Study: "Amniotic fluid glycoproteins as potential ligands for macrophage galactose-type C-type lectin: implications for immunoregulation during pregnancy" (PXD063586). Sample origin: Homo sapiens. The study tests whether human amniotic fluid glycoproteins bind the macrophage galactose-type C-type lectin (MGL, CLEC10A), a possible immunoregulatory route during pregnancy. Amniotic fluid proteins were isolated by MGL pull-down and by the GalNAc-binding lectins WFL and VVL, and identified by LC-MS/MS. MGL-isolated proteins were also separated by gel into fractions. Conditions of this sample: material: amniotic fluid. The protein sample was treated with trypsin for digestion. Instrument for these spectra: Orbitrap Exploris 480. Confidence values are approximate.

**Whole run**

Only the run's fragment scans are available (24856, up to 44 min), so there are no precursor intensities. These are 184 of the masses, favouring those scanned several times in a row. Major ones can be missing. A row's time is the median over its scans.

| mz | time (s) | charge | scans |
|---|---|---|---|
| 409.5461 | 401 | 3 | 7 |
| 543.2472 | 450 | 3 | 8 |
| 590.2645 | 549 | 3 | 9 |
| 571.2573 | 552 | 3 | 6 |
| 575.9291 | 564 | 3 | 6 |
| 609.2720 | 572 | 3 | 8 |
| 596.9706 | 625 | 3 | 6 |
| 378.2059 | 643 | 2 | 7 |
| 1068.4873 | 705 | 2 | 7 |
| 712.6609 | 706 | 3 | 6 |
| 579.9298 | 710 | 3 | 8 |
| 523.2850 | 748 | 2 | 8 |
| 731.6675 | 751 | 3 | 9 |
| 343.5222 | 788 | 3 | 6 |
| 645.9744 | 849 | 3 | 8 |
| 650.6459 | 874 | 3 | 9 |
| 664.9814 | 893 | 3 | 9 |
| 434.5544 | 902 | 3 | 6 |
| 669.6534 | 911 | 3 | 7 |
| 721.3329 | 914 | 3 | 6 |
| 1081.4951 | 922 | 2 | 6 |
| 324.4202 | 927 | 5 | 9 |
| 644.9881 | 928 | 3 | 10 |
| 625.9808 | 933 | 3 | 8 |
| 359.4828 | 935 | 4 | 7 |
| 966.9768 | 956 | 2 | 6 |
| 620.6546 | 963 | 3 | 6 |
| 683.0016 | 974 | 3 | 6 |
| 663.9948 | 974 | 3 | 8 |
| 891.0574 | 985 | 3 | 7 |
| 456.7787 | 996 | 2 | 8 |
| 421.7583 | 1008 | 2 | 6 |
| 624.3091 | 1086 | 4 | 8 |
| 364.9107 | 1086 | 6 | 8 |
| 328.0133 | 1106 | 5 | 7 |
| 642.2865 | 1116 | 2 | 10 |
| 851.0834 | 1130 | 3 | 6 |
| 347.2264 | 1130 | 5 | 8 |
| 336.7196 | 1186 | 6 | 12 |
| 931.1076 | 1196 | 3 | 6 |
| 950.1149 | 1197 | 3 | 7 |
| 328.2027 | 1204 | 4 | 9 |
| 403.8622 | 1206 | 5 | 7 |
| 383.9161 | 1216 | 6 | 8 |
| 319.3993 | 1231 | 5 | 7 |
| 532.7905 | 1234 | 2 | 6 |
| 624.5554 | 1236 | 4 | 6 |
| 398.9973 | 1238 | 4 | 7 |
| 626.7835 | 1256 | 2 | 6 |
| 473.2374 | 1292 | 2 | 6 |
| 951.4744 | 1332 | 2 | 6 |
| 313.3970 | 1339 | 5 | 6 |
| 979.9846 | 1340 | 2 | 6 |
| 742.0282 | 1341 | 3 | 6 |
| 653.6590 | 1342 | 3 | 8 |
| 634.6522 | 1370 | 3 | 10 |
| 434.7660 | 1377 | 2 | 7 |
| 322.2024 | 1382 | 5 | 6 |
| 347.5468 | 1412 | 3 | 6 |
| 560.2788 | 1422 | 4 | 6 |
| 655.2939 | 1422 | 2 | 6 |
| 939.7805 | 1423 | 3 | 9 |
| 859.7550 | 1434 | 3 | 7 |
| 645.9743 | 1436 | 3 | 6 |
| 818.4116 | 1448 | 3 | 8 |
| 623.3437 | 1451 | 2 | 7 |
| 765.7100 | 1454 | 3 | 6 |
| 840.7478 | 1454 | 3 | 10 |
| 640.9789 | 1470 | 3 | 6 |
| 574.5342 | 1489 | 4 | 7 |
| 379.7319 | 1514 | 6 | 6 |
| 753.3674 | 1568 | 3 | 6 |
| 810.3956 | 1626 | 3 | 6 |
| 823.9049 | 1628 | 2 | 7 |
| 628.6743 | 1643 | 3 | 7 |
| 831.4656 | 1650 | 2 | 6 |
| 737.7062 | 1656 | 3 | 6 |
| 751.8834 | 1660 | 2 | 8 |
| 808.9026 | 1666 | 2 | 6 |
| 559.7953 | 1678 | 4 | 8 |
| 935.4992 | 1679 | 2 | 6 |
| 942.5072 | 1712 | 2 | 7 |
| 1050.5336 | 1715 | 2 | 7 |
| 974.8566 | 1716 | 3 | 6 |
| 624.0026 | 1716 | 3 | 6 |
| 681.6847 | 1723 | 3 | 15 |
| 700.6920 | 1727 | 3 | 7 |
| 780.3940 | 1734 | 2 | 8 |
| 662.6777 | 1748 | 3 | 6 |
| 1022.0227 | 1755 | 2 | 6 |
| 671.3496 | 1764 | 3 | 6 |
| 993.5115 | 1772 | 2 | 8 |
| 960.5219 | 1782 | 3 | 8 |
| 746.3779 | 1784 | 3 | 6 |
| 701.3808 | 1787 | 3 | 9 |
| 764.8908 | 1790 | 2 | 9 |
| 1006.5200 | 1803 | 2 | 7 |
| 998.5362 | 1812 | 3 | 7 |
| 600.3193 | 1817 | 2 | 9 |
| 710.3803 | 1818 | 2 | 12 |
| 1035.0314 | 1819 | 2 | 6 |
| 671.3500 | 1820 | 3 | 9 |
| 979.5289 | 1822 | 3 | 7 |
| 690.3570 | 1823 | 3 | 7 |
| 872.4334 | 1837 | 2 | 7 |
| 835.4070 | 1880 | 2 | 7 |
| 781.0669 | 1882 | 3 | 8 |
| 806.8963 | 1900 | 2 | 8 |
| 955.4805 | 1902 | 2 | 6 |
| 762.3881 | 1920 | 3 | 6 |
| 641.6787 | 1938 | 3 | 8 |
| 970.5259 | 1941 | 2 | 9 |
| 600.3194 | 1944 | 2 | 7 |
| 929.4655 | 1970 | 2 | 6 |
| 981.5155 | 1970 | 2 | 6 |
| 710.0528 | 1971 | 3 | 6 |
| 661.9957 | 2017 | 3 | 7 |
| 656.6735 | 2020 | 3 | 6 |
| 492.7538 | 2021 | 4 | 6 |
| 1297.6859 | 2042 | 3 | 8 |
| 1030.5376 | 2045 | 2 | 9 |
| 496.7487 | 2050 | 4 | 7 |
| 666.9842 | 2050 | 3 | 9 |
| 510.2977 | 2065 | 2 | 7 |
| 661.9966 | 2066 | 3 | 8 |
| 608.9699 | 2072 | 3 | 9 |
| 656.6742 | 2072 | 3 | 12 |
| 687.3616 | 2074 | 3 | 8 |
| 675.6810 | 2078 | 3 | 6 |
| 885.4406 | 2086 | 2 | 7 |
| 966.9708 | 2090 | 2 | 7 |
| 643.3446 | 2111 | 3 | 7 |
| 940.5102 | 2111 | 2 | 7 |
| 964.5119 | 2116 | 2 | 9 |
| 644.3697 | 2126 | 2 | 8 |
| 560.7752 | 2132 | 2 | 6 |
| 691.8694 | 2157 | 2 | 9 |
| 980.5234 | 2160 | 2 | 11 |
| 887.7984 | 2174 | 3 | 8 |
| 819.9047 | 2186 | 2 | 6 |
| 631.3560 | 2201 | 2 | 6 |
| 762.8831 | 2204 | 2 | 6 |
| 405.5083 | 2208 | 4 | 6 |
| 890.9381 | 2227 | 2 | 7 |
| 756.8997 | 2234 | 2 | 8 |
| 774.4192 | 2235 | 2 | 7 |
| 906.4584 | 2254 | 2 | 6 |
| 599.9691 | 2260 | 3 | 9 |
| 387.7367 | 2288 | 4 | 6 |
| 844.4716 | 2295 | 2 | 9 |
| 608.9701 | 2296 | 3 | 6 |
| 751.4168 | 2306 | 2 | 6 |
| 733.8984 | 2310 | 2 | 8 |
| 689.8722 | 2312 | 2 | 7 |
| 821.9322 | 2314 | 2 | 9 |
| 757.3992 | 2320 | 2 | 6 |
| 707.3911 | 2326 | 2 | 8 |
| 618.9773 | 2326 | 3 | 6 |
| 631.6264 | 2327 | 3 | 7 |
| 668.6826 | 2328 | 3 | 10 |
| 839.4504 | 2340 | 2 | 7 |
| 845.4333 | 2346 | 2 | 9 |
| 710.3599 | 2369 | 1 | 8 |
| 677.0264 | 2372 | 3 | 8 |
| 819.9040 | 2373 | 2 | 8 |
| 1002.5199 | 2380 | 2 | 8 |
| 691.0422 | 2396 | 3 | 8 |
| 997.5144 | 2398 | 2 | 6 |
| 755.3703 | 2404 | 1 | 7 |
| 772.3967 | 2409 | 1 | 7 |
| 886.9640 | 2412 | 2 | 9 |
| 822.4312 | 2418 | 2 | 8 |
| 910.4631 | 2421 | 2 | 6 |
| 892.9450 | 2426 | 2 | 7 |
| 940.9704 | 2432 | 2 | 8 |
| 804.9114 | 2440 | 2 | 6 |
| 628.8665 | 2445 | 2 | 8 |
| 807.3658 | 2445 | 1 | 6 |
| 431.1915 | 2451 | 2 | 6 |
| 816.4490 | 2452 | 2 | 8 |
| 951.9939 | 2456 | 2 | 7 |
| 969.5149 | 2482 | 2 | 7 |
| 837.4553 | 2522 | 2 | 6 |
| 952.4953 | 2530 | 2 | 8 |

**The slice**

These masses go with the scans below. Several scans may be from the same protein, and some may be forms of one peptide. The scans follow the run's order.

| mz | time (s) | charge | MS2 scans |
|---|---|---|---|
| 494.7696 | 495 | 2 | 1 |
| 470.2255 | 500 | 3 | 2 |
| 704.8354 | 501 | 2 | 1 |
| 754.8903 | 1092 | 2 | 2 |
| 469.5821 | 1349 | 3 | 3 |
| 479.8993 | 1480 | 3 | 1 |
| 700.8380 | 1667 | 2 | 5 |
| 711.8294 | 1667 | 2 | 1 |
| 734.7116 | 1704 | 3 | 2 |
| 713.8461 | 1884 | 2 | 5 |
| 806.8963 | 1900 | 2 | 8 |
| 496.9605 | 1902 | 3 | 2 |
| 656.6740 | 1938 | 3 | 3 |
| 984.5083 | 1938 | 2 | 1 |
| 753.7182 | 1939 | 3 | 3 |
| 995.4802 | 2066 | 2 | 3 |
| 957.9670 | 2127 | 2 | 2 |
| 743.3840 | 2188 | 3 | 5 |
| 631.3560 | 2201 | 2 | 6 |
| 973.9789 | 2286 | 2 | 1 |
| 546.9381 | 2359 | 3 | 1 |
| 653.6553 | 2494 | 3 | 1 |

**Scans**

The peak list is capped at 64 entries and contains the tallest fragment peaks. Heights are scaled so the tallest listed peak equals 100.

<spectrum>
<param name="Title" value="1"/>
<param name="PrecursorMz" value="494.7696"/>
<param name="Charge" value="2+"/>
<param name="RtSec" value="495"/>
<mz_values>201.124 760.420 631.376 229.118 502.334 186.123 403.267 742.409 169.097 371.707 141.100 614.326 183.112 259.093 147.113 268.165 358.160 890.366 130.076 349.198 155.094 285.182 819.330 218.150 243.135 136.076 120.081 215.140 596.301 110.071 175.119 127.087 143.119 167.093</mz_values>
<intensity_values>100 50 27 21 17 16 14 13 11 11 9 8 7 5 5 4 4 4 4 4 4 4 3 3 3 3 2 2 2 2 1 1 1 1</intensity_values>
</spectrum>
Identified fragments: {"y1": 147.113, "y2": 218.150, "y3": 403.267, "y4": 502.334, "y5": 631.376, "y6": 760.420, "b2": 229.118, "b3": 358.160, "y6-H2O": 742.409, "y6-H2O 2+": 371.707, "a2": 201.124, "int(LE-CO)": 215.140, "int(LE)": 243.135, "int(EE)": 259.093}
Possible identities: {"DLEEVK[+57.0215]AK": "fairly confident, 85%", "DLEEVKQK": "doubtful, 5%"}
The evidence is split between these peptides.
Protein: Apolipoprotein A-I (APOA1, P02647)

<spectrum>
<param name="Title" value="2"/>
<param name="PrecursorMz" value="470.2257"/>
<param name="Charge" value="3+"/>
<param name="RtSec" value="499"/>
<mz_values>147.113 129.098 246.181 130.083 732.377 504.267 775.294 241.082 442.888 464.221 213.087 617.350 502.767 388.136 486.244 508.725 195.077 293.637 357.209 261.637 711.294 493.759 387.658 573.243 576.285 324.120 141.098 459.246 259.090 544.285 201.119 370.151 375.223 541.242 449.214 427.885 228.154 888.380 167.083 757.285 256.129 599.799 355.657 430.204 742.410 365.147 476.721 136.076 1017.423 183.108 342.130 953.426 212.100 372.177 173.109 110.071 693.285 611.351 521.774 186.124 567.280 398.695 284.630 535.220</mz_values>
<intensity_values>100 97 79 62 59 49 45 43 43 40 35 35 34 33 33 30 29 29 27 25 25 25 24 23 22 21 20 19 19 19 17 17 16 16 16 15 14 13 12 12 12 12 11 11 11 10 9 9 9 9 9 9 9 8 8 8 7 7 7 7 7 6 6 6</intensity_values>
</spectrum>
Identified fragments: {"y1": 147.113, "y2": 246.181, "y3": 375.223, "y4": 504.267, "y5": 617.350, "y6": 732.377, "y7 2+": 459.246, "y8 2+": 502.767, "y9 2+": 576.285, "y3-H2O": 357.209, "y8-H2O 2+": 493.759, "y9-CH4SO 2+": 544.285, "y9-H2O 2+": 567.280, "b2-NH3": 241.082, "b6-NH3": 775.294, "b6-H2O 2+": 387.658, "b7-NH3": 888.380, "b8-NH3": 1017.423, "b8-H2O 2+": 508.725, "b9-H2O 2+": 573.243, "parent-H2O 3+": 464.221, "int(EE)": 259.090, "int(LEE)": 372.177, "int(M[+15.9949]SK[+57.0215]D)": 535.220}
Possible identities: {"QEM[+15.9949]SK[+57.0215]DLEEVK": "leaning, 75%"}
Protein: Apolipoprotein A-I (APOA1, P02647), if the peptide is right

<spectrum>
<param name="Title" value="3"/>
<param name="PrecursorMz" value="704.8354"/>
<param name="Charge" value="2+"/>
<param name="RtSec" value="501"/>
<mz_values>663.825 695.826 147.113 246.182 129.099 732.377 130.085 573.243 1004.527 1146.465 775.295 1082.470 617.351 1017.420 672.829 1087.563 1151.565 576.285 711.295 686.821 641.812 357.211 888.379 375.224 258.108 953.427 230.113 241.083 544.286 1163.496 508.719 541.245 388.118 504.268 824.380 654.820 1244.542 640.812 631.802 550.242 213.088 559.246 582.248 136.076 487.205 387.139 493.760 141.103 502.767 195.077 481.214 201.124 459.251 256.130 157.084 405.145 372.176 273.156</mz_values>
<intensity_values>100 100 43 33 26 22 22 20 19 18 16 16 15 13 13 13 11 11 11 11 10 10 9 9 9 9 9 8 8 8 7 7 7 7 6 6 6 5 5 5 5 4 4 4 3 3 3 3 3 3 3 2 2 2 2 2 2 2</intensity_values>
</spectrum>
Identified fragments: {"y1": 147.113, "y2": 246.182, "y3": 375.224, "y4": 504.268, "y5": 617.351, "y6": 732.377, "y7 2+": 459.251, "y8": 1004.527, "y8 2+": 502.767, "y9": 1151.565, "y9 2+": 576.285, "y10 2+": 640.812, "b2": 258.108, "b3": 405.145, "b9": 1163.496, "b9 2+": 582.248, "y1-NH3": 130.085, "y3-H2O": 357.211, "y8-H2O 2+": 493.760, "y9-CH4SO": 1087.563, "y9-CH4SO 2+": 544.286, "y10-H2O 2+": 631.802, "b2-NH3": 241.083, "b3-NH3": 388.118, "b6-NH3": 775.295, "b7-NH3": 888.379, "b8-NH3": 1017.420, "b8-H2O 2+": 508.719, "b9-NH3": 1146.465, "b9-H2O 2+": 573.243, "b10-H2O": 1244.542, "a2": 230.113, "parent-H2O 2+": 695.826, "int(SK[+57.0215])": 273.156, "int(LEE)": 372.176, "int(DLEE)": 487.205}
Possible identities: {"QEM[+15.9949]SK[+57.0215]DLEEVK": "leaning, 75%"}
Protein: Apolipoprotein A-I (APOA1, P02647), if the peptide is right

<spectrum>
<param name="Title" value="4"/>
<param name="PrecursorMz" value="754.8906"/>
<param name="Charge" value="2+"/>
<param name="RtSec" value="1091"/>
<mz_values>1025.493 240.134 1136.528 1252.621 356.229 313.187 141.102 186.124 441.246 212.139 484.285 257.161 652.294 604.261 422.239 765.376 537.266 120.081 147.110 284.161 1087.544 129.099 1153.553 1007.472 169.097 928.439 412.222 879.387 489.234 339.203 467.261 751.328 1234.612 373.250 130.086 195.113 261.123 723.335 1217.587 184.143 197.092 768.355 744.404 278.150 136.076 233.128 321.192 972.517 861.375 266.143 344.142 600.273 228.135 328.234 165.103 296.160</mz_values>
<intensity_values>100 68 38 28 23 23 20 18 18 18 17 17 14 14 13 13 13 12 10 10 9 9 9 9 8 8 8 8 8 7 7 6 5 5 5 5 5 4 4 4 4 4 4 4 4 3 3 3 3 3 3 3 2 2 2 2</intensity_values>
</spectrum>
Identified fragments: {"y3": 422.239, "y4": 537.266, "y5": 652.294, "y6": 765.376, "y7": 928.439, "y8": 1025.493, "y9": 1153.553, "y10": 1252.621, "b2": 257.161, "b3": 356.229, "b4": 484.285, "b6": 744.404, "b8": 972.517, "b9": 1087.544, "b10": 1234.612, "y1-NH3": 130.086, "y9-NH3": 1136.528, "b2-NH3": 240.134, "b3-NH3": 339.203, "b4-NH3": 467.261, "b10-NH3": 1217.587, "a3": 328.234, "int(VQ)": 228.135, "int(PY-CO)": 233.128, "int(PY)": 261.123, "int(PYLD)": 489.234, "int(PYLDD)": 604.261, "int(PYLDDF)": 751.328, "Imm-F": 120.081, "Imm-Y": 136.076}
Possible identities: {"AK[+57.0215]VQPYLDDFQK": "tentative, 45%", "[+57.0215]-AKVQPYLDDFQK": "doubtful, 30%"}
Same sequence; the site is what is uncertain.
Protein: Apolipoprotein A-I (APOA1, P02647), if the peptide is right

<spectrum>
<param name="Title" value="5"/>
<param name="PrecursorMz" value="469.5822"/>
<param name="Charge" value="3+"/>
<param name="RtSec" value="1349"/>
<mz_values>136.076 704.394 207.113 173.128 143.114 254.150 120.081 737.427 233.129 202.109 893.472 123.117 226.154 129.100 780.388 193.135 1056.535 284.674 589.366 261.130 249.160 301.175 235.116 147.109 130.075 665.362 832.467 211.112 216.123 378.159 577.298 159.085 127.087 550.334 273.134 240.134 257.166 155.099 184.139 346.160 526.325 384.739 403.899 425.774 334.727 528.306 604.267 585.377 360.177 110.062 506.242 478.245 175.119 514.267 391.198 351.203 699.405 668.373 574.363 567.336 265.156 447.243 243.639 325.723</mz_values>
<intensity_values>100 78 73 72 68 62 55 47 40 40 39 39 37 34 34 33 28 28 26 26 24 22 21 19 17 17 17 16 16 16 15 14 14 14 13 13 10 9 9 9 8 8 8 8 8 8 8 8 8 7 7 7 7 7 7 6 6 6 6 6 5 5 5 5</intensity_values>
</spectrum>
Identified fragments: {"y4": 550.334, "y5": 665.362, "y6": 780.388, "y7": 893.472, "y7 2+": 447.243, "y8": 1056.535, "y9 2+": 577.298, "b2": 254.150, "b3": 351.203, "b4": 514.267, "a2": 226.154, "Imm-F": 120.081, "Imm-Y": 136.076}
Possible identities: {"[+26.0157]-VQPYLDDFQKK": "fairly confident, 85%"}
Protein: Apolipoprotein A-I (APOA1, P02647)

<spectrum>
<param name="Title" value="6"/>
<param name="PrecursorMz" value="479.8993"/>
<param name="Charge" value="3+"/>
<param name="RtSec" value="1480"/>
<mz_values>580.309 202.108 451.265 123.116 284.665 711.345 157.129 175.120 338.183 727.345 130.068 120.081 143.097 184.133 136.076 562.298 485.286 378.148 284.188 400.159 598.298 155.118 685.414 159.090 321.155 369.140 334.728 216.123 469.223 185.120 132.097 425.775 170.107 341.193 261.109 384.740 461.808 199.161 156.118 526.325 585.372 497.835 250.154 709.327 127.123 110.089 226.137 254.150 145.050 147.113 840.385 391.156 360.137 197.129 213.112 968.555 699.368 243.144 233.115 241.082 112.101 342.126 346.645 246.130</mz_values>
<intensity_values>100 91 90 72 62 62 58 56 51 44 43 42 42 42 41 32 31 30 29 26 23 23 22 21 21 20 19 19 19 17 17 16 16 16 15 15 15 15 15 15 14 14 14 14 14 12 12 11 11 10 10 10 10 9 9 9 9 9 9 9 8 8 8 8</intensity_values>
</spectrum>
Identified fragments: {"y1": 175.120, "y2": 338.183, "y3": 451.265, "y3 2+": 226.137, "y4": 580.309, "y5": 711.345, "y6": 840.385, "b1": 155.118, "b2": 341.193, "b4": 598.298, "b5": 727.345, "y2-NH3": 321.155, "y4-H2O": 562.298, "b5-H2O": 709.327, "a1": 127.123, "Imm-Y": 136.076, "Imm-W": 159.090}
Possible identities: {"[+26.0157]-KWQEEMELYR": "fairly confident, 85%"}
Protein: Apolipoprotein A-I (APOA1, P02647)

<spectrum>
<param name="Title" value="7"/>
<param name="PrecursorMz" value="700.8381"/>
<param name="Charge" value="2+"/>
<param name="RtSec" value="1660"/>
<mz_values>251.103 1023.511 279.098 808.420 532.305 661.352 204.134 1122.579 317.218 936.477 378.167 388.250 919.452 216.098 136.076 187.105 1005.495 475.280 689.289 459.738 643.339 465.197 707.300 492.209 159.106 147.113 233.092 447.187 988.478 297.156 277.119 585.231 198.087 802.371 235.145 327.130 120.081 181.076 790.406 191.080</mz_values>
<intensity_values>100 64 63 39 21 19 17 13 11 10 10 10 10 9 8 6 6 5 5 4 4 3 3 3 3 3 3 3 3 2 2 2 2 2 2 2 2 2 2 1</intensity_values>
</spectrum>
Identified fragments: {"y1": 147.113, "y2": 204.134, "y3": 317.218, "y6": 532.305, "y7": 661.352, "y8": 808.420, "y9": 936.477, "y10": 1023.511, "y11": 1122.579, "b2": 279.098, "b3": 378.167, "b4": 465.197, "y2-NH3": 187.105, "y7-H2O": 643.339, "y8-H2O": 790.406, "y9-NH3": 919.452, "y9-H2O 2+": 459.738, "y10-H2O": 1005.495, "b4-H2O": 447.187, "a2": 251.103, "int(SQ-H2O)": 198.087, "int(SQ)": 216.098, "int(FE)": 277.119, "int(SQFE)": 492.209, "Imm-F": 120.081, "Imm-Y": 136.076}
Possible identities: {"DYVSQFEGSALGK": "confident, 99%"}
Protein: Apolipoprotein A-I (APOA1, P02647)

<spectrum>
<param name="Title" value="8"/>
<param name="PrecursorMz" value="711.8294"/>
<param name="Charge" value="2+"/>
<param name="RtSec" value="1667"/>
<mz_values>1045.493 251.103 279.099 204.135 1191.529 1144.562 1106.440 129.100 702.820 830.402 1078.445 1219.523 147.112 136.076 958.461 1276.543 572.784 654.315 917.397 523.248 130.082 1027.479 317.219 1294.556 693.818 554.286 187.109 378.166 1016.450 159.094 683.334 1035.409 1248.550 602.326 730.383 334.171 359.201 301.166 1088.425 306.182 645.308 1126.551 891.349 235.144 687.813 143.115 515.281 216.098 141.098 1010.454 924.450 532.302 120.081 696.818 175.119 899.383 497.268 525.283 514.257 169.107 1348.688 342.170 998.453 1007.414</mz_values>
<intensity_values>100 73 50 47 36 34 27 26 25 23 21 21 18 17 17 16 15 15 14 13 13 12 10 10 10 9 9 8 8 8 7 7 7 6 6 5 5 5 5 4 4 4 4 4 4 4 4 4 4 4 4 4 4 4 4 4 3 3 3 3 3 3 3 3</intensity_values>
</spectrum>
Relative to scan 7, this peptide measures about 21.98 Da heavier. The peaks in common include scan 7's b2, b3, y1, y2 and y3. Shifted by that mass: that scan's y7 to 683.334, y8 to 830.402, y9 to 958.461, y10 to 1045.493, y11 to 1144.562.
Identified fragments: {"y1": 147.112, "y2": 204.135, "y3": 317.219, "y7": 683.334, "y7 2+": 342.170, "y8": 830.402, "y9": 958.461, "y10": 1045.493, "y10 2+": 523.248, "y11": 1144.562, "y11 2+": 572.784, "y12 2+": 654.315, "b2": 279.099, "b3": 378.166, "b7": 891.349, "b9": 1035.409, "b10": 1106.440, "b11": 1219.523, "b12": 1276.543, "y2-NH3": 187.109, "y6-NH3": 515.281, "y10-H2O": 1027.479, "y11-H2O": 1126.551, "y12-H2O 2+": 645.308, "b10-H2O": 1088.425, "a2": 251.103, "a9": 1007.414, "a10": 1078.445, "a11": 1191.529, "a12": 1248.550, "parent-H2O 2+": 702.820, "int(SQ)": 216.098, "Imm-F": 120.081, "Imm-Y": 136.076}
Possible identities: {"DYVSQFEGSALGK with a sodium ion in place of a proton (+21.982 Da); the site is not settled": "fairly confident, 90%"}
Protein: Apolipoprotein A-I (APOA1, P02647)

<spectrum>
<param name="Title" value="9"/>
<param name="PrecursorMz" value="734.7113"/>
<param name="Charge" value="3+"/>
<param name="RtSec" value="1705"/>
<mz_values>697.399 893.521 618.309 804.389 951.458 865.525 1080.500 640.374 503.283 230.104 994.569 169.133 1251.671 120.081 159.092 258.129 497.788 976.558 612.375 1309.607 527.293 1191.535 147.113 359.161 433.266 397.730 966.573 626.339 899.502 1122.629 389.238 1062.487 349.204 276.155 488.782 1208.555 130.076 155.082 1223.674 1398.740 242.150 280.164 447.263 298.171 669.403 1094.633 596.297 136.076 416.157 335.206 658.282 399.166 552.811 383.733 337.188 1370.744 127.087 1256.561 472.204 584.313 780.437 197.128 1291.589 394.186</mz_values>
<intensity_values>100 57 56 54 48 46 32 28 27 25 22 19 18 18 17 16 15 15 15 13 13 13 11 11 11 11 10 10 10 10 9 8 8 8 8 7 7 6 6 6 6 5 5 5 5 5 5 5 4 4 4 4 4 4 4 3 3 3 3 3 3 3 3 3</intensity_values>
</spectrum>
Identified fragments: {"y1": 147.113, "y2": 276.155, "y3": 389.238, "y4": 503.283, "y5": 618.309, "y6": 804.389, "y7": 951.458, "y8": 1080.500, "y9": 1208.555, "y10": 1309.607, "b4": 527.293, "b5": 640.374, "b6": 697.399, "b6 2+": 349.204, "b7 2+": 397.730, "b8": 893.521, "b8 2+": 447.263, "b9": 994.569, "b9 2+": 497.788, "b10": 1122.629, "b11": 1251.671, "b11 2+": 626.339, "b12": 1398.740, "y6-NH3 2+": 394.186, "y8-H2O": 1062.487, "y9-NH3": 1191.535, "y10-H2O": 1291.589, "b2-NH3 2+": 127.087, "b9-H2O": 976.558, "b9-H2O 2+": 488.782, "b10-H2O 2+": 552.811, "a6": 669.403, "a8": 865.525, "a9": 966.573, "a10": 1094.633, "a11": 1223.674, "a12": 1370.744, "int(GP)": 155.082, "int(PV-CO)": 169.133, "int(PV)": 197.128, "int(QL)": 242.150, "int(WDN)": 416.157, "int(DNLE)": 472.204, "Imm-F": 120.081, "Imm-W": 159.092}
Possible identities: {"LREQLGPVTQEFWDNLEK": "confident, 99%"}
Protein: Apolipoprotein A-I (APOA1, P02647)

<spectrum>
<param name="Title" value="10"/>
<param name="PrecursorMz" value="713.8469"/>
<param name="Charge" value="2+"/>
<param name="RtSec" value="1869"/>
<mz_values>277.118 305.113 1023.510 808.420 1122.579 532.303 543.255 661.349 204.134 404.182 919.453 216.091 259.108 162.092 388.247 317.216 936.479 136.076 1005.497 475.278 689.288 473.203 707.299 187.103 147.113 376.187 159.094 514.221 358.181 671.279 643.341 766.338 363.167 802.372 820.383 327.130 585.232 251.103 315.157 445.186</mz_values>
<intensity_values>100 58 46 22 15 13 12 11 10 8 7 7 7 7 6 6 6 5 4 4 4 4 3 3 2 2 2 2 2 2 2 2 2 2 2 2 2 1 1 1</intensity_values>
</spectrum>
Against scan 7, the neutral mass is about 26.02 Da heavier. Recurring here: that scan's y1, y2, y3, y7, y8, y9, y10 and y11. Shifted by that mass: that scan's b2 to 305.113, b3 to 404.182.
Identified fragments: {"y1": 147.113, "y2": 204.134, "y3": 317.216, "y7": 661.349, "y8": 808.420, "y9": 936.479, "y10": 1023.510, "y11": 1122.579, "b2": 305.113, "b3": 404.182, "b6": 766.338, "y7-H2O": 643.341, "y9-NH3": 919.453, "y10-H2O": 1005.497, "b4-H2O": 473.203, "a2": 277.118, "a3": 376.187, "int(SQF)": 363.167, "Imm-Y": 136.076}
Possible identities: {"[+26.0157]-DYVSQFEGSALGK": "leaning, 80%"}
Protein: Apolipoprotein A-I (APOA1, P02647), if the peptide is right

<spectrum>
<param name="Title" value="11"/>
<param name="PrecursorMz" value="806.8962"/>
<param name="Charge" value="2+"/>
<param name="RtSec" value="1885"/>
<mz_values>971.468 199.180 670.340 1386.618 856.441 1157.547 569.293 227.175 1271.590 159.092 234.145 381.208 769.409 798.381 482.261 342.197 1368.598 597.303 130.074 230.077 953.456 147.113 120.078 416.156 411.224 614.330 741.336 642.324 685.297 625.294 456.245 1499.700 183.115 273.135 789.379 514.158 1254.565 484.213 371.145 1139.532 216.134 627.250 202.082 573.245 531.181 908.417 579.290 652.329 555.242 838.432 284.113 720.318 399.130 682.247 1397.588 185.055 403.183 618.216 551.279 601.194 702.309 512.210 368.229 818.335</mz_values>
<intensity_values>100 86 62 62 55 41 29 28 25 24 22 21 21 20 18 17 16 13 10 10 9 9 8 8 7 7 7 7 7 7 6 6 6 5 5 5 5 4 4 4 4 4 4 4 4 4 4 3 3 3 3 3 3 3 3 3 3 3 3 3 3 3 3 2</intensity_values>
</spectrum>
Identified fragments: {"y1": 147.113, "y2": 234.145, "y4": 482.261, "y5": 569.293, "y6": 670.340, "y7": 769.409, "y8": 856.441, "y9": 971.468, "y10": 1157.547, "y11": 1271.590, "y12": 1386.618, "y13": 1499.700, "b2": 227.175, "b4": 456.245, "b5": 642.324, "y2-H2O": 216.134, "y5-H2O": 551.279, "y6-H2O": 652.329, "y8-H2O": 838.432, "y9-H2O": 953.456, "y10-H2O": 1139.532, "y11-NH3": 1254.565, "y12-H2O": 1368.598, "y12-NH3 2+": 685.297, "b5-NH3": 625.294, "a2": 199.180, "a5": 614.330, "parent-NH3 2+": 798.381, "int(DN-CO)": 202.082, "int(DN)": 230.077, "int(DSVT)": 403.183, "int(DNW)": 416.156, "int(DNWD)": 531.181, "Imm-W": 159.092}
Possible identities: {"LLDNWDSVTSTFSK": "confident, 99%"}
Protein: Apolipoprotein A-I (APOA1, P02647)

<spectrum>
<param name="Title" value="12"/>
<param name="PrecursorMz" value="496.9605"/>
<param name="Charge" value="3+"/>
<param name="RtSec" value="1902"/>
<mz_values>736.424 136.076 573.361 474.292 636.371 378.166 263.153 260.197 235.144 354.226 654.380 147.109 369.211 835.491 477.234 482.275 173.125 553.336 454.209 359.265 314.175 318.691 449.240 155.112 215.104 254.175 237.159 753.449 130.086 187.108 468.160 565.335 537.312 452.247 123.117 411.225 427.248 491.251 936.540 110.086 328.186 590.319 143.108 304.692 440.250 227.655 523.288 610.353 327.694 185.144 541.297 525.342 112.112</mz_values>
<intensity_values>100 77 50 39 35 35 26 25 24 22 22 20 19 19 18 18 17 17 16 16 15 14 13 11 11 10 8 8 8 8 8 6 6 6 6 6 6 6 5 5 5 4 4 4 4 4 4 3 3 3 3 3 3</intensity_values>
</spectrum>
Identified fragments: {"y2": 260.197, "y3": 359.265, "y4": 474.292, "y5": 573.361, "y6": 736.424, "y7": 835.491, "y8": 936.540, "b3": 369.211, "b5": 553.336, "b6": 654.380, "b6 2+": 327.694, "b7": 753.449, "y1-NH3": 130.086, "b2-NH3": 237.159, "b6-H2O": 636.371, "b6-H2O 2+": 318.691, "a5": 525.342, "int(VD-CO)": 187.108, "int(VD)": 215.104, "int(DVL)": 328.186, "int(YVD)": 378.166, "int(VYVD)": 477.234, "Imm-Y": 136.076}
Possible identities: {"[+26.0157]-VKDLATVYVDVLK": "fairly confident, 85%"}
Protein: Apolipoprotein A-I (APOA1, P02647)

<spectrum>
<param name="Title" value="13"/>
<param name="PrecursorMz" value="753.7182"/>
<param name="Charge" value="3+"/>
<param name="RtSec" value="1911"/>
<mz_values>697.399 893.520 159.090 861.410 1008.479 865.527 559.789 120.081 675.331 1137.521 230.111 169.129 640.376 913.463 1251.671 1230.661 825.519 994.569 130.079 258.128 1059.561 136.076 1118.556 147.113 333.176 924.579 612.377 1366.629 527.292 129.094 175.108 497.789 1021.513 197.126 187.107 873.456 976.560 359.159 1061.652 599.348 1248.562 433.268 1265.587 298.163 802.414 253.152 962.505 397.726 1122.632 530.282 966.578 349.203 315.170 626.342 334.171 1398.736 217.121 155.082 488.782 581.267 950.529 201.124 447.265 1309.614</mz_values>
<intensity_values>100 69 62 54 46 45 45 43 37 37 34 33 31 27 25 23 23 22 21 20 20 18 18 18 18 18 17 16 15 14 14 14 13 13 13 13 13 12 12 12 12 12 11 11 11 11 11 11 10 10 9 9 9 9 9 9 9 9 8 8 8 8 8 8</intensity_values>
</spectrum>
Relative to scan 9, the neutral mass is about 57.02 Da heavier. The peaks in common include that scan's b8 2+, b9, b9 2+, b10, b11, b11 2+, b12 and y1. Shifted by that mass: that scan's y2 to 333.176, y5 to 675.331, y6 to 861.410, y7 to 1008.479, y8 to 1137.521.
Identified fragments: {"y1": 147.113, "y2": 333.176, "y5": 675.331, "y6": 861.410, "y7": 1008.479, "y8": 1137.521, "y9": 1265.587, "y10": 1366.629, "b4": 527.292, "b5": 640.376, "b6": 697.399, "b6 2+": 349.203, "b7 2+": 397.726, "b8": 893.520, "b8 2+": 447.265, "b9": 994.569, "b9 2+": 497.789, "b10": 1122.632, "b11": 1251.671, "b11 2+": 626.342, "b12": 1398.736, "y2-H2O": 315.170, "y9-NH3": 1248.562, "b9-H2O": 976.560, "b9-H2O 2+": 488.782, "a8": 865.527, "a9": 966.578, "int(GP)": 155.082, "int(PV)": 197.126, "int(VT)": 201.124, "int(TQ)": 230.111, "int(TQE)": 359.159, "Imm-F": 120.081, "Imm-W": 159.090}
Possible identities: {"LREQLGPVTQEFWDNLE[+57.0215]K": "leaning, 65%", "LREQLGPVTQEFWDNLEK[+57.0215]": "doubtful, 10%"}
Same sequence; the site is what is uncertain.
Protein: Apolipoprotein A-I (APOA1, P02647), if the peptide is right

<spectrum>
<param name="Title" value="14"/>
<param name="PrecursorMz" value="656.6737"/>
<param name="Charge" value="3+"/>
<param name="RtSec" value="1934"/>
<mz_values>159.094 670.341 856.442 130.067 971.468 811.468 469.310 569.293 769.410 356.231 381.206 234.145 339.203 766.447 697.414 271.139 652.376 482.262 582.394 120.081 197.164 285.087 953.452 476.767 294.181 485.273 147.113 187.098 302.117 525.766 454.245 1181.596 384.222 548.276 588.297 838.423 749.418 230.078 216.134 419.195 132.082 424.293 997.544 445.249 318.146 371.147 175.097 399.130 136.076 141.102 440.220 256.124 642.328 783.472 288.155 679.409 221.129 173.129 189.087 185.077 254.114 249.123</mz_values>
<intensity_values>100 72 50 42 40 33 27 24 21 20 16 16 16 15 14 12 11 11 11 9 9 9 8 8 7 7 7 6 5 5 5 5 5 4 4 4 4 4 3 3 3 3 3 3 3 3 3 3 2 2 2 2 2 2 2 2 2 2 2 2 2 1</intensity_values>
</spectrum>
Against scan 11, this peptide measures about 355.22 Da heavier. Recurring here: that scan's y1, y2, y4, y5, y6, y7, y8 and y9. Moved by the same mass: scan 11's b2 to 582.394 (b5 here), b4 to 811.468 (b7 here), b5 to 997.544 (b8 here).
Identified fragments: {"y1": 147.113, "y2": 234.145, "y4": 482.262, "y5": 569.293, "y6": 670.341, "y7": 769.410, "y8": 856.442, "y9": 971.468, "b3": 356.231, "b4": 469.310, "b5": 582.394, "b7": 811.468, "b8": 997.544, "y2-H2O": 216.134, "y8-H2O": 838.423, "y9-H2O": 953.452, "b3-NH3": 339.203, "b6-H2O": 679.409, "b9-NH3 2+": 548.276, "b10-H2O": 1181.596, "a7": 783.472, "int(TS)": 189.087, "int(TF-CO)": 221.129, "int(DN)": 230.078, "int(TF)": 249.123, "int(SVT)": 288.155, "Imm-F": 120.081, "Imm-W": 159.094}
Possible identities: {"NLKLLDNWDSVTSTFSK": "confident, 99%"}
Protein: Apolipoprotein A-I (APOA1, P02647)

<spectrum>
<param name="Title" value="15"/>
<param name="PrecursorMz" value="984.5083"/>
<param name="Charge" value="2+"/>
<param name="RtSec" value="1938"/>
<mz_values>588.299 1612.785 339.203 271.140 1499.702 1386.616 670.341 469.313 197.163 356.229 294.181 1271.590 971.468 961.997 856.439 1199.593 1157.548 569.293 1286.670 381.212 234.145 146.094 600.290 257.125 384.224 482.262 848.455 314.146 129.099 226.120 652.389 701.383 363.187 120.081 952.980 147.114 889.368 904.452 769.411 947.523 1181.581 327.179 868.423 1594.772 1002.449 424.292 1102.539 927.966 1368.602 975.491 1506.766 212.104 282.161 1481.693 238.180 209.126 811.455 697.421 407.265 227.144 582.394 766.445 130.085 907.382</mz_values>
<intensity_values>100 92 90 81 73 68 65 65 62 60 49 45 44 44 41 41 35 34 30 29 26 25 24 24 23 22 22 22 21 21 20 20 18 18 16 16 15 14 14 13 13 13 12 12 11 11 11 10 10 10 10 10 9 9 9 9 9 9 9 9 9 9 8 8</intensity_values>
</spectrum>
Same neutral mass as scan 14, at another charge and at about the same time. The peaks in common include that scan's y1, y2, y4, y5, y6, y7, y8 and y9.
Identified fragments: {"y1": 147.114, "y2": 234.145, "y3": 381.212, "y4": 482.262, "y5": 569.293, "y6": 670.341, "y7": 769.411, "y8": 856.439, "y9": 971.468, "y10": 1157.548, "y11": 1271.590, "y12": 1386.616, "y13": 1499.702, "y14": 1612.785, "b3": 356.229, "b4": 469.313, "b5": 582.394, "b6": 697.421, "y1-NH3": 130.085, "y12-H2O": 1368.602, "y13-H2O": 1481.693, "y14-H2O": 1594.772, "b3-NH3": 339.203, "Imm-F": 120.081}
Possible identities: {"NLKLLDNWDSVTSTFSK": "confident, 99%"}
Protein: Apolipoprotein A-I (APOA1, P02647)

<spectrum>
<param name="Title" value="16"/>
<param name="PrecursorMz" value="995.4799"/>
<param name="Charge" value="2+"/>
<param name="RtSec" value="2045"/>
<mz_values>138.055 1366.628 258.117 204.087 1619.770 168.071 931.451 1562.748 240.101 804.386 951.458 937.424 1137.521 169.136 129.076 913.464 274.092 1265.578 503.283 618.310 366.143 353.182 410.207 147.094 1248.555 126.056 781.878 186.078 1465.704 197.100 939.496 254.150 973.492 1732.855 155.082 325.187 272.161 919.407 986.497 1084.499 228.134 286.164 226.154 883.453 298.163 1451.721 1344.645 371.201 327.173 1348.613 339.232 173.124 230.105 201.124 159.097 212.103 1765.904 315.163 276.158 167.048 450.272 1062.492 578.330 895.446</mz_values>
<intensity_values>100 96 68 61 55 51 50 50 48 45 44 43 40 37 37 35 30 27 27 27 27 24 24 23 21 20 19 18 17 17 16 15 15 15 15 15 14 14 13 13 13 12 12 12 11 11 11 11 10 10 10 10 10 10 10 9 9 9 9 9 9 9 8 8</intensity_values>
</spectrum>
Compared with scan 9, this peptide measures about 212.17 Da lighter. Shared peaks include scan 9's y2, y4, y5, y6 and y7.
Identified fragments: {"y2": 276.158, "y4": 503.283, "y5": 618.310, "y6": 804.386, "y7": 951.458, "y8": 1137.521, "y9": 1265.578, "y10": 1366.628, "y11": 1465.704, "y12": 1562.748, "y12 2+": 781.878, "y13": 1619.770, "y14": 1732.855, "y9-NH3": 1248.555, "y10-H2O": 1348.613, "b2-H2O": 240.101, "b3-H2O": 353.182, "b4-H2O": 410.207, "int(GPV)": 254.150}
Possible identities: {"EQLGPVTQE[+57.0215]FWDNLEK": "fairly confident, 90%"}
Protein: Apolipoprotein A-I (APOA1, P02647)

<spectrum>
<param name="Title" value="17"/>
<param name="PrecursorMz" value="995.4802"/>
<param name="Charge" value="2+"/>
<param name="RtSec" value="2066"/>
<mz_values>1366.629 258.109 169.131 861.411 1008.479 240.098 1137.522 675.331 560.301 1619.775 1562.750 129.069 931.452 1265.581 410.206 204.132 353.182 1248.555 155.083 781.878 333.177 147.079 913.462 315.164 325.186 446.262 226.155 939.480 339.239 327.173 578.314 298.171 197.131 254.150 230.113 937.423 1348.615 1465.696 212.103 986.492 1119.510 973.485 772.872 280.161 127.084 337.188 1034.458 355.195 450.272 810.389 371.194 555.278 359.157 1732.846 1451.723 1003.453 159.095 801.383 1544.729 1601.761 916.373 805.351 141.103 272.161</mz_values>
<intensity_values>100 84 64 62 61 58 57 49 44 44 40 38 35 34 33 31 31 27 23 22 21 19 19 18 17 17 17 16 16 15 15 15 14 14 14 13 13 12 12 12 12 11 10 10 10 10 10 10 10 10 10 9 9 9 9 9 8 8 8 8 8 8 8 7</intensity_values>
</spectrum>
Same precursor as scan 16 and at about the same time. A modification may sit on another residue here, which would move the fragments between the two sites. The peaks in common include scan 16's y8, y9, y10, y11, y12, y12 2+, y13 and y14.
Identified fragments: {"y1": 204.132, "y2": 333.177, "y3": 446.262, "y4": 560.301, "y5": 675.331, "y6": 861.411, "y7": 1008.479, "y8": 1137.522, "y9": 1265.581, "y10": 1366.629, "y11": 1465.696, "y12": 1562.750, "y12 2+": 781.878, "y13": 1619.775, "y13 2+": 810.389, "y14": 1732.846, "b2": 258.109, "b3": 371.194, "y2-H2O": 315.164, "y8-H2O": 1119.510, "y9-NH3": 1248.555, "y10-H2O": 1348.615, "y12-H2O 2+": 772.872, "y13-H2O": 1601.761, "y13-H2O 2+": 801.383, "b2-H2O": 240.098, "b3-H2O": 353.182, "b4-H2O": 410.206, "a2": 230.113, "int(GP)": 155.083, "int(PV)": 197.131, "int(GPV)": 254.150, "int(TQE)": 359.157, "int(PVTQE)": 555.278}
Possible identities: {"EQLGPVTQEFWDNLEK[+57.0215]": "tentative, 60%", "EQLGPVTQEFWDNLE[+57.0215]K": "doubtful, 15%"}
Same sequence; the site is what is uncertain.
Protein: Apolipoprotein A-I (APOA1, P02647), if the peptide is right

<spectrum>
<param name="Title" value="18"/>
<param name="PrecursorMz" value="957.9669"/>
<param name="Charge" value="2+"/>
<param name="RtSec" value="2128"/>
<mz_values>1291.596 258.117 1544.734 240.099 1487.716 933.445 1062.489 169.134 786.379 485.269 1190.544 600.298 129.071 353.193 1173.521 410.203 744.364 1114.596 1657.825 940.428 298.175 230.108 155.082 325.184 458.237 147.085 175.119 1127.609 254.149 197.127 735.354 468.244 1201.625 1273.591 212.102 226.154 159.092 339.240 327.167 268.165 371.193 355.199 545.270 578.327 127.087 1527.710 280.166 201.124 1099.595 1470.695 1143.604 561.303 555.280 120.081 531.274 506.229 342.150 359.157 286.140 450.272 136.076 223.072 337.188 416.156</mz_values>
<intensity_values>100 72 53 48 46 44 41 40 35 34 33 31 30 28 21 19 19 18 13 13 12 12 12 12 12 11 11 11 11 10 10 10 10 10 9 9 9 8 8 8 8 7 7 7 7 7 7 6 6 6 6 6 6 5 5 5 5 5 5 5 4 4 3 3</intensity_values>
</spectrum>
Against scan 16, this peptide measures about 75.03 Da lighter. Moved by the same mass, divided by the ion's charge: that scan's y8 to 1062.489, y9 to 1190.544, y10 to 1291.596, y12 to 1487.716, y12 2+ to 744.364.
Identified fragments: {"y4": 485.269, "y5": 600.298, "y6": 786.379, "y7": 933.445, "y8": 1062.489, "y9": 1190.544, "y10": 1291.596, "y12": 1487.716, "y12 2+": 744.364, "y13": 1544.734, "y14": 1657.825, "b3": 371.193, "y4-NH3": 468.244, "y9-NH3": 1173.521, "y10-H2O": 1273.591, "y12-NH3": 1470.695, "y12-H2O 2+": 735.354, "y13-NH3": 1527.710, "b2-H2O": 240.099, "b4-H2O": 410.203, "int(GP-CO)": 127.087, "int(GP)": 155.082, "int(PV-CO)": 169.134, "int(PV)": 197.127, "int(VT)": 201.124, "int(GPV)": 254.149, "int(LGP)": 268.165, "int(PVT-H2O)": 280.166, "int(PVT)": 298.175, "int(GPVT)": 355.199, "int(TQE)": 359.157, "int(WDN)": 416.156, "int(PVTQE)": 555.280, "Imm-F": 120.081, "Imm-W": 159.092}
Possible identities: {"EQLGPVTQEFWDNLE[-18.0106]K": "fairly confident, 85%"}
Protein: Apolipoprotein A-I (APOA1, P02647)

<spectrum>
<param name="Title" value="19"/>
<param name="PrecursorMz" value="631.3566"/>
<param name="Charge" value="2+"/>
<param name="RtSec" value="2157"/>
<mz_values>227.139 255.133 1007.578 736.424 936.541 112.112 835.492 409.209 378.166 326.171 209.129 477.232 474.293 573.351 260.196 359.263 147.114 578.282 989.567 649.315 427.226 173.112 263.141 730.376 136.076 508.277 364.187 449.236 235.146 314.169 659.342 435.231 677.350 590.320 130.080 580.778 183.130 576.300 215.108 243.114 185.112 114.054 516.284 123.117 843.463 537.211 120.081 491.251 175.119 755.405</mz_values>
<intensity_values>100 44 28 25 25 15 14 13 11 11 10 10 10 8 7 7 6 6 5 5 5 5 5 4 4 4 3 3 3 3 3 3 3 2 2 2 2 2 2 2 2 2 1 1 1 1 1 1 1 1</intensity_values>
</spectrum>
Relative to scan 12, this peptide measures about 227.16 Da lighter. Shared peaks include that scan's y2, y3, y4, y6, y7 and y8. Shifted by that mass: that scan's b5 to 326.171 (b3 here).
Identified fragments: {"y1": 147.114, "y2": 260.196, "y3": 359.263, "y4": 474.293, "y6": 736.424, "y7": 835.492, "y8": 936.541, "y9": 1007.578, "b2": 255.133, "b3": 326.171, "y9-H2O": 989.567, "b4-H2O": 409.209, "b5-H2O": 508.277, "a1": 114.054, "a2": 227.139, "int(VY-CO)": 235.146, "int(VY)": 263.141, "int(VDV)": 314.169, "int(TVY)": 364.187, "int(YVD)": 378.166, "int(VYVD)": 477.232, "Imm-Y": 136.076}
Possible identities: {"[+26.0157]-DLATVYVDVLK": "leaning, 80%"}
Protein: Apolipoprotein A-I (APOA1, P02647), if the peptide is right

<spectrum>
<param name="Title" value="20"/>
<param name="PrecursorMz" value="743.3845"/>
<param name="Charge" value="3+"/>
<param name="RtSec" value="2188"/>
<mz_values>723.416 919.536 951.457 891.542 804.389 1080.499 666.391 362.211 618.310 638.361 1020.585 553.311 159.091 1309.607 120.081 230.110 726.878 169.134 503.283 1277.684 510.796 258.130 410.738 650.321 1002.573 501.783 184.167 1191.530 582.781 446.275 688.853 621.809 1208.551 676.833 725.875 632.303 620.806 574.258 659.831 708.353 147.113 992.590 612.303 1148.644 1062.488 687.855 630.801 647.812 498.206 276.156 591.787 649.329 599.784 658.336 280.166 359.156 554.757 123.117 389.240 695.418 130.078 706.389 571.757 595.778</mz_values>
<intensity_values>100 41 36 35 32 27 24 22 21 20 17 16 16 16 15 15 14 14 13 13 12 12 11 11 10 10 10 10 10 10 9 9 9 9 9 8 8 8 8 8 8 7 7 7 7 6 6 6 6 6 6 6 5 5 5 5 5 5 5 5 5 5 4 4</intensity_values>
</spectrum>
Relative to scan 9, the neutral mass is about 26.02 Da heavier. Shared peaks include that scan's y3, y4, y5, y6, y7, y8, y9 and y10. Shifted by that mass, divided by the ion's charge: scan 9's b4 to 553.311, b5 to 666.391, b6 to 723.416, b6 2+ to 362.211, b7 2+ to 410.738.
Identified fragments: {"y1": 147.113, "y2": 276.156, "y3": 389.240, "y4": 503.283, "y5": 618.310, "y6": 804.389, "y7": 951.457, "y8": 1080.499, "y9": 1208.551, "y10": 1309.607, "b4": 553.311, "b5": 666.391, "b6": 723.416, "b6 2+": 362.211, "b7 2+": 410.738, "b8": 919.536, "b9": 1020.585, "b9 2+": 510.796, "b10": 1148.644, "b11": 1277.684, "y8-H2O": 1062.488, "y9-NH3": 1191.530, "y9-H2O 2+": 595.778, "b6-NH3": 706.389, "b9-H2O": 1002.573, "a6": 695.418, "a8": 891.542, "a9": 992.590, "int(TQE)": 359.156, "Imm-F": 120.081, "Imm-W": 159.091}
Possible identities: {"[+26.0157]-LREQLGPVTQEFWDNLEK": "leaning, 80%"}
Protein: Apolipoprotein A-I (APOA1, P02647), if the peptide is right

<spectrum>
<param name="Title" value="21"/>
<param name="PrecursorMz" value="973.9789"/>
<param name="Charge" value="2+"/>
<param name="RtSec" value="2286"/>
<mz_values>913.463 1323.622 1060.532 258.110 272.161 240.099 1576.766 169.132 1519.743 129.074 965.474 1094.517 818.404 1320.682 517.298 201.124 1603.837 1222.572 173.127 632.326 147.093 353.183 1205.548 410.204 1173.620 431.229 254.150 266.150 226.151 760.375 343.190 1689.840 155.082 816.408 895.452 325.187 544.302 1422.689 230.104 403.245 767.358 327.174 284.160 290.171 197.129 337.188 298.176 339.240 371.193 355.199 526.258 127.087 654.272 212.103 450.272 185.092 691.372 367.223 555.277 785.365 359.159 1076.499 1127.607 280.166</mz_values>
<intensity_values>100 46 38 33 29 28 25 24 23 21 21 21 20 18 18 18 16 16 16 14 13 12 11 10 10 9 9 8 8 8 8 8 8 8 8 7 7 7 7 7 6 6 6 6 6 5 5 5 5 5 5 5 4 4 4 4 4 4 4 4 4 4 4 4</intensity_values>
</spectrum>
Compared with scan 16, the neutral mass is about 43.00 Da lighter. Moved by the same mass: that scan's y8 to 1094.517, y9 to 1222.572, y10 to 1323.622, y11 to 1422.689, y12 to 1519.743.
Identified fragments: {"y2": 290.171, "y4": 517.298, "y5": 632.326, "y6": 818.404, "y7": 965.474, "y8": 1094.517, "y9": 1222.572, "y10": 1323.622, "y11": 1422.689, "y12": 1519.743, "y12 2+": 760.375, "y13": 1576.766, "y14": 1689.840, "b2": 258.110, "b3": 371.193, "y2-H2O": 272.161, "y8-H2O": 1076.499, "y9-NH3": 1205.548, "b2-H2O": 240.099, "b3-H2O": 353.183, "b4-H2O": 410.204, "int(GP-CO)": 127.087, "int(GP)": 155.082, "int(PV-CO)": 169.132, "int(VT-CO)": 173.127, "int(PV)": 197.129, "int(VT)": 201.124, "int(GPV)": 254.150, "int(PVT-H2O)": 280.166, "int(PVT)": 298.176, "int(GPVT)": 355.199, "int(TQE)": 359.159, "int(PVTQE)": 555.277}
Possible identities: {"EQLGPVTQEFWDNLE[+14.0157]K": "fairly confident, 90%"}
Protein: Apolipoprotein A-I (APOA1, P02647)

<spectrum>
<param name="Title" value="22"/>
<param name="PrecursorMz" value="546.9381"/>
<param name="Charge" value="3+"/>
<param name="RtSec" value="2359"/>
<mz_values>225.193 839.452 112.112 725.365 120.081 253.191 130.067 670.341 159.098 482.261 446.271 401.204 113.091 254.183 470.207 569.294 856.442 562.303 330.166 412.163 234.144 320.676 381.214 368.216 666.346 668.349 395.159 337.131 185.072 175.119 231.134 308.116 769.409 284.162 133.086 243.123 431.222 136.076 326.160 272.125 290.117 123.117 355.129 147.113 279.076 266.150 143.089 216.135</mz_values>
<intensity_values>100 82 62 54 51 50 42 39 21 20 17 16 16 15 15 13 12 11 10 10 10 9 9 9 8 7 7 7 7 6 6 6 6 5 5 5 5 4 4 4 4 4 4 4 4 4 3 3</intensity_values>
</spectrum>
Compared with scan 11, this peptide measures about 26.01 Da heavier. Shared peaks include that scan's y1, y2, y5, y6, y7 and y8. Moved by the same mass: that scan's b2 to 253.191, b4 to 482.261.
Identified fragments: {"y1": 147.113, "y2": 234.144, "y3": 381.214, "y5": 569.294, "y6": 670.341, "y7": 769.409, "y8": 856.442, "b2": 253.191, "b3": 368.216, "b4": 482.261, "y2-H2O": 216.135, "a1": 112.112, "Imm-F": 120.081}
Possible identities: {"[+26.0157]-LLDNWDSVTSTFSK": "fairly confident, 85%"}
Protein: Apolipoprotein A-I (APOA1, P02647)

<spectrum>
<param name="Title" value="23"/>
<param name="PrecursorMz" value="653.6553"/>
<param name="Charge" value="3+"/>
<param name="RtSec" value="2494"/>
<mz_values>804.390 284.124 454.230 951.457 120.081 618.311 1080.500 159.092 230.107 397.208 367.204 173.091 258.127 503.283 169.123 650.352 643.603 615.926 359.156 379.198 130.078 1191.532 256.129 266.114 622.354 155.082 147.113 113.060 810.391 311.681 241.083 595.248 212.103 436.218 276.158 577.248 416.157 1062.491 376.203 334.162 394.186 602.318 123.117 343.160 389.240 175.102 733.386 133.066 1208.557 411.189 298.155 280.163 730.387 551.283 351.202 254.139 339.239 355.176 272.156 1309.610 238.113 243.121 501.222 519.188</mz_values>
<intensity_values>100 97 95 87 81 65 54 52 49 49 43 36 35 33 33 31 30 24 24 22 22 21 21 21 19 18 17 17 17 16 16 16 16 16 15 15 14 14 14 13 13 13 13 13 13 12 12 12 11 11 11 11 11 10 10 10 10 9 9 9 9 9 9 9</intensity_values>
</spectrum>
Compared with scan 16, the neutral mass is about 31.00 Da lighter. Shared peaks include scan 16's y2, y4, y5, y6 and y7.
Identified fragments: {"y1": 147.113, "y2": 276.158, "y3": 389.240, "y4": 503.283, "y5": 618.311, "y6": 804.390, "y7": 951.457, "y8": 1080.500, "y9": 1208.557, "y10": 1309.610, "b2": 284.124, "b3": 397.208, "b4": 454.230, "b5": 551.283, "b6": 650.352, "y6-NH3 2+": 394.186, "y8-H2O": 1062.491, "y9-NH3": 1191.532, "b2-H2O": 266.114, "b3-H2O": 379.198, "b4-H2O": 436.218, "b7-H2O": 733.386, "a2": 256.129, "a6": 622.354, "int(GP)": 155.082, "int(DNL)": 343.160, "int(TQE)": 359.156, "int(WDN)": 416.157, "Imm-F": 120.081, "Imm-W": 159.092}
Possible identities: {"[+26.0157]-EQLGPVTQEFWDNLEK": "fairly confident, 85%"}
Protein: Apolipoprotein A-I (APOA1, P02647)

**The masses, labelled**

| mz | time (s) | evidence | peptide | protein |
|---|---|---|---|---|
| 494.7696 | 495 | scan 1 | DLEEVK[+57.0215]AK | APOA1 |
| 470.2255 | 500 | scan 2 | QEM[+15.9949]SK[+57.0215]DLEEVK (uncertain) | APOA1, if the peptide is right |
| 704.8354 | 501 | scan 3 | QEM[+15.9949]SK[+57.0215]DLEEVK (uncertain) | APOA1, if the peptide is right |
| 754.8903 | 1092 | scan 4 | AK[+57.0215]VQPYLDDFQK (only a guess) | APOA1, if the peptide is right |
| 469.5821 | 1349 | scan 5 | [+26.0157]-VQPYLDDFQKK | APOA1 |
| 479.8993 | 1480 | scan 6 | [+26.0157]-KWQEEMELYR | APOA1 |
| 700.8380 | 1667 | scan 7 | DYVSQFEGSALGK | APOA1 |
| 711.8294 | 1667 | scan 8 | DYVSQFEGSALGK with a sodium ion in place of a proton (+21.982 Da); the site is not settled | APOA1 |
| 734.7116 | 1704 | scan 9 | LREQLGPVTQEFWDNLEK | APOA1 |
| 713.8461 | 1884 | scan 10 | [+26.0157]-DYVSQFEGSALGK (uncertain) | APOA1, if the peptide is right |
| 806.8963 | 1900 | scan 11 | LLDNWDSVTSTFSK | APOA1 |
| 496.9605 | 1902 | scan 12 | [+26.0157]-VKDLATVYVDVLK | APOA1 |
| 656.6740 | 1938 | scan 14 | NLKLLDNWDSVTSTFSK | APOA1 |
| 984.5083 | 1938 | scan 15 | NLKLLDNWDSVTSTFSK | APOA1 |
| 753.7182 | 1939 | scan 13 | LREQLGPVTQEFWDNLE[+57.0215]K (uncertain) | APOA1, if the peptide is right |
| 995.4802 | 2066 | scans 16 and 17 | EQLGPVTQE[+57.0215]FWDNLEK | APOA1 |
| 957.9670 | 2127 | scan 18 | EQLGPVTQEFWDNLE[-18.0106]K | APOA1 |
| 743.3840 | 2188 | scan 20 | [+26.0157]-LREQLGPVTQEFWDNLEK (uncertain) | APOA1, if the peptide is right |
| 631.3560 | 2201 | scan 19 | [+26.0157]-DLATVYVDVLK (uncertain) | APOA1, if the peptide is right |
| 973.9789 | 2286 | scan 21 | EQLGPVTQEFWDNLE[+14.0157]K | APOA1 |
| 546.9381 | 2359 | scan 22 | [+26.0157]-LLDNWDSVTSTFSK | APOA1 |
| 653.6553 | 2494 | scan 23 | [+26.0157]-EQLGPVTQEFWDNLEK | APOA1 |

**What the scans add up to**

- Scans 1, 5, 6, 7, 8, 9, 11, 12, 14, 15, 16, 18, 21, 22 and 23: 9 peptides of Apolipoprotein A-I (APOA1, P02647). These scans cover residues 35-47, 52-64, 67-101 and 113-140 of its 267 residues. Scans 2, 3, 4, 10, 13, 17, 19 and 20 may belong here too.